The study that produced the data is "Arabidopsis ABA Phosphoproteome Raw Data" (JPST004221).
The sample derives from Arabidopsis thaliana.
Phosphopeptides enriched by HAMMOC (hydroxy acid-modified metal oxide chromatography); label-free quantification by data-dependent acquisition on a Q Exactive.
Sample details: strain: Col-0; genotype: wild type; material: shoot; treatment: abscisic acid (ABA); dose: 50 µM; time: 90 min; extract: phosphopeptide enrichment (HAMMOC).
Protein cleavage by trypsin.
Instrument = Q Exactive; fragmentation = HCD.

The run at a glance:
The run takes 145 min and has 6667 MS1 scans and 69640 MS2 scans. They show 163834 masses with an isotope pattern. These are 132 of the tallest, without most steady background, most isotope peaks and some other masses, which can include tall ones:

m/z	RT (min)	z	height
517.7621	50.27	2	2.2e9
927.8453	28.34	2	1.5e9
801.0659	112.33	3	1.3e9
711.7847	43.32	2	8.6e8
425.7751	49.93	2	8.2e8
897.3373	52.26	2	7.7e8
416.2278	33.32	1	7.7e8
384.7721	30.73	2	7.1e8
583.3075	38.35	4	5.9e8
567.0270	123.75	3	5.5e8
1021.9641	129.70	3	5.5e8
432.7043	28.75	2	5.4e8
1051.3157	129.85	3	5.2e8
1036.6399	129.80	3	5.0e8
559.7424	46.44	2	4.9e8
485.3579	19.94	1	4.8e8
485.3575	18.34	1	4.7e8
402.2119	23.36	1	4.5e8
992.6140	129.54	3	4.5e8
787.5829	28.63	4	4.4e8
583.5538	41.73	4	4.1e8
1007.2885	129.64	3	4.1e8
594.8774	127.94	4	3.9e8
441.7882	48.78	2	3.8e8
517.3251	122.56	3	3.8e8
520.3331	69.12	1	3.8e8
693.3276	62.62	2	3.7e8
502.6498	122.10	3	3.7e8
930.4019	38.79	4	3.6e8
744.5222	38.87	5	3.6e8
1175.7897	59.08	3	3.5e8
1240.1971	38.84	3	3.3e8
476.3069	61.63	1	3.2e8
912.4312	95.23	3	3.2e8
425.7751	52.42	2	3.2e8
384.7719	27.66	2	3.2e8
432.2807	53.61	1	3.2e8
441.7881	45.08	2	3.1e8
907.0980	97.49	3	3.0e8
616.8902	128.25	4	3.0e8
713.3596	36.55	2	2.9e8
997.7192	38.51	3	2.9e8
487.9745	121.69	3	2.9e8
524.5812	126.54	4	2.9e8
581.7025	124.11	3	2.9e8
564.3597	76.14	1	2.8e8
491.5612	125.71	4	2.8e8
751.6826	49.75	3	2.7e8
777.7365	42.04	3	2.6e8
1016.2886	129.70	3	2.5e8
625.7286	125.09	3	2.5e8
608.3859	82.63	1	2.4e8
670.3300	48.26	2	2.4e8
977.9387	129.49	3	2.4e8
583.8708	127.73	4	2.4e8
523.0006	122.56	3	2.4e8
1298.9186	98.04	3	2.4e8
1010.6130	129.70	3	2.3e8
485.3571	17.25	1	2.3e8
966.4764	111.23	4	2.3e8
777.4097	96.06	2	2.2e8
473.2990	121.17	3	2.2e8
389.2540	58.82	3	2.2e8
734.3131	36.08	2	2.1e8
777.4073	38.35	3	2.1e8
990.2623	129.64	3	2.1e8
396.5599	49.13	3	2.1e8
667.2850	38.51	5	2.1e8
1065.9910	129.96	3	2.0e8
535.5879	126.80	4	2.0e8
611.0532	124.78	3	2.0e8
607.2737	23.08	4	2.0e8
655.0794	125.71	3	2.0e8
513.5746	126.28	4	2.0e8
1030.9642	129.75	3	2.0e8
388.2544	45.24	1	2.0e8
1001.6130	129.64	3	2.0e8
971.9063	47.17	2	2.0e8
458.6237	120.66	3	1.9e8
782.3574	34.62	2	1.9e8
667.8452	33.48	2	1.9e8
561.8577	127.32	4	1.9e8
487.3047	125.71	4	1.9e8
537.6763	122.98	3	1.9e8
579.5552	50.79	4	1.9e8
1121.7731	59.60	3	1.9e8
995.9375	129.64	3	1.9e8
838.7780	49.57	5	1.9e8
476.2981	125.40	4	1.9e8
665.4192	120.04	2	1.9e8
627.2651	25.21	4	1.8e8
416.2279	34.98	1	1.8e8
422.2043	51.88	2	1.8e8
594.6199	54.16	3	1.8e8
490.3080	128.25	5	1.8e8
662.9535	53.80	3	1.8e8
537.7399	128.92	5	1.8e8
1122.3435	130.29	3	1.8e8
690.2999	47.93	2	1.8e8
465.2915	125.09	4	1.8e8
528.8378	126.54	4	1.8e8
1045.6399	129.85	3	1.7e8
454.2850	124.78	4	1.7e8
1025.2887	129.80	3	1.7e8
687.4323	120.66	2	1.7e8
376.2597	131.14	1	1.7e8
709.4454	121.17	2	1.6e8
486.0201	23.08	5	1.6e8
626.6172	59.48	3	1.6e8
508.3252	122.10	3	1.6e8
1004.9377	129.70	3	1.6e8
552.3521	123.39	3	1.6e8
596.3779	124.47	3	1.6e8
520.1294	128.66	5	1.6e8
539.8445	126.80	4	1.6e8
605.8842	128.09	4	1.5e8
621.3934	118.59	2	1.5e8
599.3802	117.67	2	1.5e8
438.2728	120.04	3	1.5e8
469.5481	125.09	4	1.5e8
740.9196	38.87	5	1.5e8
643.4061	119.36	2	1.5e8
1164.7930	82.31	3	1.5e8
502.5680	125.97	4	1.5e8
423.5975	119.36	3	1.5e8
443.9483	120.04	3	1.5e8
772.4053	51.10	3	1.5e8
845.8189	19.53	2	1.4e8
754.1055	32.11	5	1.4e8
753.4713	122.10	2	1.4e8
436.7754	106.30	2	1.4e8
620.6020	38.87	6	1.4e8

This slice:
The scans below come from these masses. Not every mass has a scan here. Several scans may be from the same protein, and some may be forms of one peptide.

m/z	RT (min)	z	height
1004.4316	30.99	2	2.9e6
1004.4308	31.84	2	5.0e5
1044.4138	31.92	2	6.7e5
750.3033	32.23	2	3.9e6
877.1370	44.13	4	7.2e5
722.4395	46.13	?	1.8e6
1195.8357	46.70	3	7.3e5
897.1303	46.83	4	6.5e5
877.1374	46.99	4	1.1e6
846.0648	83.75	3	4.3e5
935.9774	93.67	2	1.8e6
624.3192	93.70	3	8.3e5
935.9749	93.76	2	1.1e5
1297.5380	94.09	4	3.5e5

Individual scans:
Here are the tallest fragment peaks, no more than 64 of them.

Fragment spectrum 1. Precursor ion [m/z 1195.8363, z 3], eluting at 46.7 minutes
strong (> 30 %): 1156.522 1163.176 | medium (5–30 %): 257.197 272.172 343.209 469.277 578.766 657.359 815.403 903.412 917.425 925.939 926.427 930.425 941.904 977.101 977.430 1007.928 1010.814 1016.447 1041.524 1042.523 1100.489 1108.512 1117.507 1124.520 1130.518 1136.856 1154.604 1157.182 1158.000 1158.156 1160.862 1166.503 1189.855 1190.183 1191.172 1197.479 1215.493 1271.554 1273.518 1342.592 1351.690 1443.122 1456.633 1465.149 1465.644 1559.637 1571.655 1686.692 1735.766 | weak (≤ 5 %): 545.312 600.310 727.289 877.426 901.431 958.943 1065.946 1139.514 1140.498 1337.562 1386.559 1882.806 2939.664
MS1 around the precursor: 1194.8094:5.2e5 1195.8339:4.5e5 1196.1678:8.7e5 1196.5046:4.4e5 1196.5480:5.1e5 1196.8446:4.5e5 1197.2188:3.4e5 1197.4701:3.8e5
Annotated peaks:
- 1156.522: y10
- 1163.176: prec-H3PO4+++
- 815.403: y7
- 1166.503: b21-H3PO4++
- 1215.493: b21++
- 1456.633: y13
- 1271.554: y11
- 941.904: y17++
- 1571.655: y14
- 272.172: y2
- 343.209: y3
- 1686.692: y15
- 1154.604: b10
- 578.766: y10++
- 1342.592: y12
- 469.277: b4
- 1042.523: b9 isotope
- 1041.524: b9
- 1007.928: b17++
- 257.197: b2
- 930.425: y8
- 1016.447: b18-H3PO4++
- 1351.690: b12-H3PO4
- 1882.806: y17
- 958.943: b17-H3PO4++
- 600.310: y5
- 901.431: b16-H3PO4++
Best match: KKPDKDVDDLS(ph)QSS(ph)PVDDNADPEDSQEQAPR
Confidence: 55%
Could also be: KKPDKDVDDLSQS(ph)S(ph)PVDDNADPEDSQEQAPR, 30%; KKPDKDVDDLS(ph)QS(ph)SPVDDNADPEDSQEQAPR, 10%
The peaks do not settle the modification site.
Protein: Protein WVD2-like 6 (WDL6, Q0WSZ8)

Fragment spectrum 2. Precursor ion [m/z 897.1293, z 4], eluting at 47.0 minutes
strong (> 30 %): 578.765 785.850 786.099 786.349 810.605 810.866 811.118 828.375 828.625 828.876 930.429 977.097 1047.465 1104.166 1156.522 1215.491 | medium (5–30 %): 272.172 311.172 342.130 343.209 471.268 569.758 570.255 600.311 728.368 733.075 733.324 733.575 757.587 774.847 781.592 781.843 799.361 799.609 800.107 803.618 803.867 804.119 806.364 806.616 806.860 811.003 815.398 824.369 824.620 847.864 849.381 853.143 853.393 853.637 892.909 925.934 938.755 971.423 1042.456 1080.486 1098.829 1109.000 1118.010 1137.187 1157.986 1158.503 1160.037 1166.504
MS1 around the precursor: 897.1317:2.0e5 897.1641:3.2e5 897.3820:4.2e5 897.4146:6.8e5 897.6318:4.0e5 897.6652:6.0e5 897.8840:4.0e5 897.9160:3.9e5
Annotated peaks:
- 578.765: y10++
- 1156.522: y10
- 1215.491: b21++
- 930.429: y8
- 600.311: y5
- 1166.504: b21-H3PO4++
- 272.172: y2
- 343.209: y3
- 815.398: y7
- 471.268: y4
- 570.255: y10-NH3++
- 342.130: DPE internal
- 1157.986: b20++
- 728.368: y6
- 569.758: y10-H2O++
Best match: KKPDKDVDDLS(ph)QSS(ph)PVDDNADPEDSQEQAPR
Confidence: 45%
Could also be: KKPDKDVDDLSQS(ph)S(ph)PVDDNADPEDSQEQAPR, 30%; KKPDKDVDDLS(ph)QS(ph)SPVDDNADPEDSQEQAPR, 10%
The peaks do not settle the modification site.
Protein: Protein WVD2-like 6 (WDL6, Q0WSZ8)

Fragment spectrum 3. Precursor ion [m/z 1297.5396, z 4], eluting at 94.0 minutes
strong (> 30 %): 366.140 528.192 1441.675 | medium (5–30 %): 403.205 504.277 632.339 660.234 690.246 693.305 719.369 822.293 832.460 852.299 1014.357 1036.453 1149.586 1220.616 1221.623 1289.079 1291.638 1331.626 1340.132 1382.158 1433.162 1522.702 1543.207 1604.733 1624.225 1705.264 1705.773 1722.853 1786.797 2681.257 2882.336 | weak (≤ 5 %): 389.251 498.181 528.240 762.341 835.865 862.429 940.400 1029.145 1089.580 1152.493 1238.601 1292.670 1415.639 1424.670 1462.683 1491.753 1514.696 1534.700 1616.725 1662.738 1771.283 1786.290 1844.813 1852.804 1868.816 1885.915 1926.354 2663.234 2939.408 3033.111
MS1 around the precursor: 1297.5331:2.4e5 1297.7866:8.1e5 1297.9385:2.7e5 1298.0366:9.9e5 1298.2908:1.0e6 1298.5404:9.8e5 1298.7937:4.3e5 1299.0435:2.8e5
Annotated peaks: no assignments
Best match: unknown

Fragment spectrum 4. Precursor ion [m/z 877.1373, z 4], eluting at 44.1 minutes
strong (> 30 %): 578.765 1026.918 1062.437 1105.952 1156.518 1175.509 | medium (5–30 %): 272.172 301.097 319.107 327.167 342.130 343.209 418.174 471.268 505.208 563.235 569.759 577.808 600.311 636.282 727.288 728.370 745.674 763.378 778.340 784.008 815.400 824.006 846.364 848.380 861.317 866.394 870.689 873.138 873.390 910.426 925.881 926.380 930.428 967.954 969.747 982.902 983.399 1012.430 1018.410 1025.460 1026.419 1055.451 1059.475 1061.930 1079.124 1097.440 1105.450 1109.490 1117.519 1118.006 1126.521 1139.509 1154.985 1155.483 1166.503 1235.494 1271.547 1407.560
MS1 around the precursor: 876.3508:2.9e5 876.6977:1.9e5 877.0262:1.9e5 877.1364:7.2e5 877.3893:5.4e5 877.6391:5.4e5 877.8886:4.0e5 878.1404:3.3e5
Annotated peaks:
- 578.765: y10++
- 1156.518: y10
- 1175.509: b21++
- 272.172: y2
- 930.428: y8
- 600.311: y5
- 343.209: y3
- 471.268: y4
- 815.400: y7
- 1126.521: b21-H3PO4++
- 784.008: b21+++
- 569.759: y10-H2O++
- 1118.006: b20++
- 342.130: DPE internal
- 728.370: y6
- 1059.475: y9
- 1109.490: b20-NH3++
- 910.426: b16++
- 577.808: b10++
- 745.674: b20+++
- 636.282: y11++
- 763.378: b14-H3PO4++
- 1271.547: y11
- 1139.509: y10-NH3
- 1166.503: b21-H2O++
- 1025.460: b18++
- 1012.430: b27+++
Best match: KKPDKDVDDLSQSS(ph)PVDDNADPEDSQEQAPR
Confidence: 60%
Could also be: KKPDKDVDDLS(ph)QSSPVDDNADPEDSQEQAPR, 20%; KKPDKDVDDLSQS(ph)SPVDDNADPEDSQEQAPR, 15%
The peaks do not settle the modification site.
Protein: Protein WVD2-like 6 (WDL6, Q0WSZ8)

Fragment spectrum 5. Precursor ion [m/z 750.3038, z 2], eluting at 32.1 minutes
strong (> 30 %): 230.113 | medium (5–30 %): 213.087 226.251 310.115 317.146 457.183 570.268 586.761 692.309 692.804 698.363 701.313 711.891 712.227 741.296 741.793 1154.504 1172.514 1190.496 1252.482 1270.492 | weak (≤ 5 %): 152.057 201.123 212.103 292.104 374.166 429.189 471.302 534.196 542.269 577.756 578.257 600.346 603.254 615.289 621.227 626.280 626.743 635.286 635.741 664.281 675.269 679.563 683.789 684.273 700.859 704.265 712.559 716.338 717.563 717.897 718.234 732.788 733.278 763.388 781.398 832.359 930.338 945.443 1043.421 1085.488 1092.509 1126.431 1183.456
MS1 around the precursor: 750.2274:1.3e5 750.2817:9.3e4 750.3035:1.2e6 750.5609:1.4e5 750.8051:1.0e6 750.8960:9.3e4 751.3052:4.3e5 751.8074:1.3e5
Annotated peaks: no assignments
Best match: no reliable match

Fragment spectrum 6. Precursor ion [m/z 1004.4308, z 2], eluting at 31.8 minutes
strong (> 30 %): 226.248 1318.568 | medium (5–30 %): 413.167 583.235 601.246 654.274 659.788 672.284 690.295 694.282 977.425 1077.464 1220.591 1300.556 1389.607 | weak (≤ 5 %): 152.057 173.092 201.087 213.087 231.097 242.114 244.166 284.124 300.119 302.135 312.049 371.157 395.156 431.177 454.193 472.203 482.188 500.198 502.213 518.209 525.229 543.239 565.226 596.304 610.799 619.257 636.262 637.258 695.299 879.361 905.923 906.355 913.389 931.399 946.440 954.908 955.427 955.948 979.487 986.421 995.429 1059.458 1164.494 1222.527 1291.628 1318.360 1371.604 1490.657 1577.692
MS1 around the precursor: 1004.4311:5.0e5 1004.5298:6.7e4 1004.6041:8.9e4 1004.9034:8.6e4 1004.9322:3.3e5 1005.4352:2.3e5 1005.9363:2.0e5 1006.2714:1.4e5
Annotated peaks:
- 1318.568: y13
- 1220.591: y13-H3PO4
- 672.284: b7-H2O
- 1077.464: y10
- 690.295: b7
- 659.788: y13++
- 1389.607: y14
- 694.282: y6
- 601.246: b6-H2O
- 413.167: b4-H2O
- 1300.556: y13-H2O
- 284.124: b3-H2O
- 244.166: y2
- 610.799: y13-H3PO4++
- 1164.494: y11
- 979.487: y10-H3PO4
- 637.258: y5
- 1490.657: y15
- 500.198: b5-H2O
- 879.361: y8
- 302.135: b3
- 1577.692: y16
- 931.399: b10
- 431.177: b4
- 995.429: prec-H2O++
- 1291.628: y14-H3PO4
- 201.087: b2
- 596.304: y6-H3PO4
- 913.389: b10-H2O
- 173.092: a2
- 242.114: PGS internal
- 619.257: b6
- 1059.458: y10-H2O
- 518.209: b5
- 213.087: TE-H2O internal
- 231.097: TE internal
- 1371.604: b15
Best match: EATESTAPGSPTGQGPES(ph)PK
Confidence: 99%
Could also be: nothing close
Protein: Uncharacterized protein T21H19_130 (T21H19_130, Q9LF07)

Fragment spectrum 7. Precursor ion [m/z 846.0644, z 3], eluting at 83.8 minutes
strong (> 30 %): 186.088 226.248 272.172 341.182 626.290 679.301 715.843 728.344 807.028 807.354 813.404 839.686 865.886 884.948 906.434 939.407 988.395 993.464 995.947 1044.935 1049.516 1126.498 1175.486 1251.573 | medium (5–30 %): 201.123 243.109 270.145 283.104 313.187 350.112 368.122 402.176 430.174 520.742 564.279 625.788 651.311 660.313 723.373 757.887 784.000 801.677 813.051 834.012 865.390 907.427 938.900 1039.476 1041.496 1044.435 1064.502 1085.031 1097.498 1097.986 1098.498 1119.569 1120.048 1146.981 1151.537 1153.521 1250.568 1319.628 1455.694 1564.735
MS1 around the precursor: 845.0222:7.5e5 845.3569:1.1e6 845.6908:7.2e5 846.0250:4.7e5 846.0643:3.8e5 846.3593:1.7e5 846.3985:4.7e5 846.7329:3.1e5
Annotated peaks:
- 807.354: y6
- 1049.516: y20++
- 813.404: prec-H3PO4+++
- 993.464: y8
- 272.172: y2
- 679.301: y5
- 341.182: b4-H3PO4
- 906.434: y7
- 1151.537: y10
- 1319.628: y12
- 1098.498: b11-H2O
- 564.279: y4
- 1085.031: y21++
- 660.313: y12++
- 1119.569: b12-H3PO4
- 201.123: b2
- 1064.502: y9
- 368.122: b3
- 651.311: y12-H2O++
- 270.145: b3-H3PO4
- 350.112: b3-H2O
- 1564.735: y15
- 723.373: b16-H3PO4++
Best match: SLS(ph)APLSVHGSTPASASVQDYEPR
Confidence: 80%
Could also be: S(ph)LSAPLSVHGSTPASASVQDYEPR, 20%
The peaks do not settle the modification site.
Protein: U-box domain-containing protein 7 (PUB7, Q9CAG5)

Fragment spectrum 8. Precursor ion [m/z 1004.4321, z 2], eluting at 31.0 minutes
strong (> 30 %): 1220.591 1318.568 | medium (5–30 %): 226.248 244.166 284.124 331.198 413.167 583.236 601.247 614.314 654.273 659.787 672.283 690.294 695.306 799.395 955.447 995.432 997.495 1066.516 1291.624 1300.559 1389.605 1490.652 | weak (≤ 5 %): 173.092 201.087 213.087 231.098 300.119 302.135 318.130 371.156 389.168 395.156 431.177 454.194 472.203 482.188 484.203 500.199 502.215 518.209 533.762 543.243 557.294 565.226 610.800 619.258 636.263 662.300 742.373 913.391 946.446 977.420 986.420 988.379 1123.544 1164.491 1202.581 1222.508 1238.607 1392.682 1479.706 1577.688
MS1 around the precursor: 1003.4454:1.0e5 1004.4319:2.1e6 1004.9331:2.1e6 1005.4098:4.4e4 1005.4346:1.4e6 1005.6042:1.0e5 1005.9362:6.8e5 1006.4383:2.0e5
The same precursor as scan 6. A modification may sit on another residue here, which would move the fragments between the two sites. Recurring here: that scan's b7, y2, y11, y13, y13++, y14, y15 and y16.
Annotated peaks:
- 1318.568: y13
- 1220.591: y13-H3PO4
- 672.283: b7-H2O
- 997.495: y10
- 690.294: b7
- 659.787: y13++
- 614.314: y6
- 1389.605: y14
- 244.166: y2
- 955.447: prec-H3PO4++
- 799.395: y8
- 601.247: b6-H2O
- 413.167: b4-H2O
- 1066.516: y11-H3PO4
- 331.198: y3
- 1300.559: y13-H2O
- 1490.652: y15
- 284.124: b3-H2O
- 695.306: y14++
- 1291.624: y14-H3PO4
- 995.432: prec-H2O++
- 1577.688: y16
- 431.177: b4
- 500.199: b5-H2O
- 557.294: y5
- 619.258: b6
- 302.135: b3
- 231.098: TE internal
- 371.156: GPES internal
- 610.800: y13-H3PO4++
- 1164.491: y11
- 518.209: b5
- 1123.544: y12-H3PO4
- 389.168: ATES internal
- 318.130: TES internal
- 201.087: b2
- 533.762: y11-H3PO4++
- 1479.706: y16-H3PO4
- 300.119: TES-H2O internal
- 662.300: a7
- 913.391: b10-H3PO4
- 1392.682: y15-H3PO4
- 213.087: TE-H2O internal
- 173.092: a2
- 742.373: y7
Best match: EATESTAPGS(ph)PTGQGPESPK
Confidence: 99%
Could also be: nothing close
Protein: Uncharacterized protein T21H19_130 (T21H19_130, Q9LF07)

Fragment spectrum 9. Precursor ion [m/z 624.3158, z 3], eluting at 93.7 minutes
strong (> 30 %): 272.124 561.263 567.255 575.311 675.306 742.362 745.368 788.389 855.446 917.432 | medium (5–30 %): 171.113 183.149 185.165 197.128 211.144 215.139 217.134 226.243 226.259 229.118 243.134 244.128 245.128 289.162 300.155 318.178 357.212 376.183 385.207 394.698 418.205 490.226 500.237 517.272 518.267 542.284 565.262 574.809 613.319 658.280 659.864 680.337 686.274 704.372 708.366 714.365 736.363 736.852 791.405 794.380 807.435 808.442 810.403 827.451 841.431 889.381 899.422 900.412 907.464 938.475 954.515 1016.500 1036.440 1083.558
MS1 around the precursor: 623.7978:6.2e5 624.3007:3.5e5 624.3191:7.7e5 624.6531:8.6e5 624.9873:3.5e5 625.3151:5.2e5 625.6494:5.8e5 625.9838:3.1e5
Annotated peaks:
- 675.306: y6
- 917.432: y8
- 742.362: b7
- 855.446: b8
- 788.389: y7
- 561.263: y5
- 954.515: b9
- 490.226: y4
- 1083.558: b10
- 1016.500: y9
- 542.284: b5
- 300.155: b3
- 613.319: b6
- 900.412: y8-NH3
- 376.183: y3
- 171.113: b2
- 899.422: y8-H2O
- 394.698: y7++
- 658.280: y6-NH3
- 229.118: VE internal
- 215.139: EL-CO internal
- 827.451: a8
- 244.128: y2-H2O
- 714.365: a7
- 243.134: EL internal
- 500.237: y9-NH3++
Best match: LGELEAELVEINANNDK
Confidence: 90%
Could also be: nothing close
Protein: V-type proton ATPase subunit a3 (VHA-a3, Q8W4S4)

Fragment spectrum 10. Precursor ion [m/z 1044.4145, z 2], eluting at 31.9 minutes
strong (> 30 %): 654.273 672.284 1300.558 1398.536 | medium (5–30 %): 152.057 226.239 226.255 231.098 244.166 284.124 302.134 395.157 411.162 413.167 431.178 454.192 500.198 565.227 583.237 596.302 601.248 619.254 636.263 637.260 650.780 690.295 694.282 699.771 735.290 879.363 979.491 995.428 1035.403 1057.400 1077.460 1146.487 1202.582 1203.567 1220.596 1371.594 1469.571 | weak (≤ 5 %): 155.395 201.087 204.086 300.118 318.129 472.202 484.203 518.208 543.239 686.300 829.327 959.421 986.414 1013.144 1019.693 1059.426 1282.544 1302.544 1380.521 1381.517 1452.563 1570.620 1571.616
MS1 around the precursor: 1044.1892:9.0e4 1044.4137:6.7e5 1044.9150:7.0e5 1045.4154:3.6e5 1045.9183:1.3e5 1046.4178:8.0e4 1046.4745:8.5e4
Relative to scan 8, the neutral mass is about 79.96 Da heavier. The peaks in common include that scan's b2, b3, b4, b5, b6, b7 and y2. Shifted by that mass: that scan's y3 to 411.162, y5 to 637.260, y6 to 694.282, y8 to 879.363, y10 to 1077.460.
Annotated peaks:
- 1398.536: y13
- 1300.558: y13-H3PO4
- 672.284: b7-H2O
- 694.282: y6
- 690.295: b7
- 1077.460: y10
- 995.428: prec-H3PO4++
- 413.167: b4-H2O
- 244.166: y2
- 699.771: y13++
- 879.363: y8
- 601.248: b6-H2O
- 1469.571: y14
- 637.260: y5
- 284.124: b3-H2O
- 650.780: y13-H3PO4++
- 735.290: y14++
- 979.491: y10-H3PO4
- 431.178: b4
- 1146.487: y11-H3PO4
- 596.302: y6-H3PO4
- 302.134: b3
- 231.098: TE internal
- 500.198: b5-H2O
- 1371.594: y14-H3PO4
- 411.162: y3
- 619.254: b6
- 1035.403: prec-H2O++
- 686.300: y14-H3PO4++
- 1571.616: y15 isotope
- 518.208: b5
- 1381.517: y13-NH3
- 1380.521: y13-H2O
- 829.327: y16++
- 201.087: b2
- 1570.620: y15
- 318.129: TES internal
- 300.118: TES-H2O internal
Best match: EATESTAPGS(ph)PTGQGPES(ph)PK
Confidence: 99%
Could also be: nothing close
Protein: Uncharacterized protein T21H19_130 (T21H19_130, Q9LF07)

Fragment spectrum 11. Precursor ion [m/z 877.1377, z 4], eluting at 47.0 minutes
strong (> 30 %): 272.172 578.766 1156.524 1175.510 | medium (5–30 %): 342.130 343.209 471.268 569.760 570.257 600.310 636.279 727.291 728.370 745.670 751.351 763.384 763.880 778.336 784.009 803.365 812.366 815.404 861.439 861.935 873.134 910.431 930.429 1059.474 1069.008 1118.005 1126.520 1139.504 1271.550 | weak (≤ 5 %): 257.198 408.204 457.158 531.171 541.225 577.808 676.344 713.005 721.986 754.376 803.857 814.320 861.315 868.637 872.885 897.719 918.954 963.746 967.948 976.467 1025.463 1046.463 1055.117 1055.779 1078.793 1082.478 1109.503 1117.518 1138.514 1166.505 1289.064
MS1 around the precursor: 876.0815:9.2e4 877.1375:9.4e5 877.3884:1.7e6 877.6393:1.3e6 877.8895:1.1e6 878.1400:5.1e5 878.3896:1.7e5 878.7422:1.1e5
Annotated peaks:
- 578.766: y10++
- 1156.524: y10
- 1175.510: b21++
- 272.172: y2
- 1126.520: b21-H3PO4++
- 930.429: y8
- 600.310: y5
- 343.209: y3
- 815.404: y7
- 1118.005: b20++
- 471.268: y4
- 784.009: b21+++
- 636.279: y11++
- 570.257: y10-NH3++
- 569.760: y10-H2O++
- 342.130: DPE internal
- 1059.474: y9
- 745.670: b20+++
- 728.370: y6
- 910.431: b16++
- 1271.550: y11
- 763.880: b14-H3PO4++ isotope
- 861.935: b16-H3PO4++ isotope
- 763.384: b14-H3PO4++
- 873.134: prec-NH3++++ isotope
- 1139.504: y10-NH3
- 812.366: b14++
- 1069.008: b20-H3PO4++
- 803.365: b14-H2O++
- 861.439: b16-H3PO4++
- 967.948: b17++
- 1082.478: b19++
- 872.885: prec-NH3++++
- 1025.463: b18++
- 1166.505: b21-H2O++
- 1138.514: y10-H2O
- 257.198: b2
- 976.467: b18-H3PO4++
- 897.719: b24+++
- 721.986: b19+++
- 577.808: b10++
- 1078.793: b29+++
- 1055.117: b28+++
- 408.204: y7++
- 918.954: b17-H3PO4++
- 676.344: b12-H3PO4++
- 541.225: PVDDN internal
- 457.158: DPED internal
- 803.857: b14-NH3++
Best match: KKPDKDVDDLS(ph)QSSPVDDNADPEDSQEQAPR
Confidence: 45%
Could also be: KKPDKDVDDLSQSS(ph)PVDDNADPEDSQEQAPR, 40%; KKPDKDVDDLSQS(ph)SPVDDNADPEDSQEQAPR, 10%
The peaks do not settle the modification site.
Protein: Protein WVD2-like 6 (WDL6, Q0WSZ8)

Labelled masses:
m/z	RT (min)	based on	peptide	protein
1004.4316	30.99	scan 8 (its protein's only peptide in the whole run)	EATESTAPGS(ph)PTGQGPESPK	Uncharacterized protein T21H19_130 (Q9LF07) (rests on one peptide)
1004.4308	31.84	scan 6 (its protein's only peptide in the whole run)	EATESTAPGSPTGQGPES(ph)PK	Uncharacterized protein T21H19_130 (Q9LF07) (rests on one peptide)
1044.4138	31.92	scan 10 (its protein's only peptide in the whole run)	EATESTAPGS(ph)PTGQGPES(ph)PK	Uncharacterized protein T21H19_130 (Q9LF07) (rests on one peptide)
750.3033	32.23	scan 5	unknown	-
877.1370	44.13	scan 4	KKPDKDVDDLSQSS(ph)PVDDNADPEDSQEQAPR (site uncertain)	WDL6
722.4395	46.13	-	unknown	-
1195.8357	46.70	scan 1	KKPDKDVDDLS(ph)QSS(ph)PVDDNADPEDSQEQAPR (site uncertain)	WDL6
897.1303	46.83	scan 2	KKPDKDVDDLS(ph)QSS(ph)PVDDNADPEDSQEQAPR (site uncertain)	WDL6
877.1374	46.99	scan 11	KKPDKDVDDLS(ph)QSSPVDDNADPEDSQEQAPR (site uncertain)	WDL6
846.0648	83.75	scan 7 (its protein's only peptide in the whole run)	SLS(ph)APLSVHGSTPASASVQDYEPR (site uncertain)	PUB7 (rests on one peptide)
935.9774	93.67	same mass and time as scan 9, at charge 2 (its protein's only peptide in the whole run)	LGELEAELVEINANNDK	VHA-a3 (rests on one peptide)
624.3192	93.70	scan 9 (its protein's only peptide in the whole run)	LGELEAELVEINANNDK	VHA-a3 (rests on one peptide)
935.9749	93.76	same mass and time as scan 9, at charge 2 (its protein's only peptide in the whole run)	LGELEAELVEINANNDK	VHA-a3 (rests on one peptide)
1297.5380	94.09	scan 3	unknown	-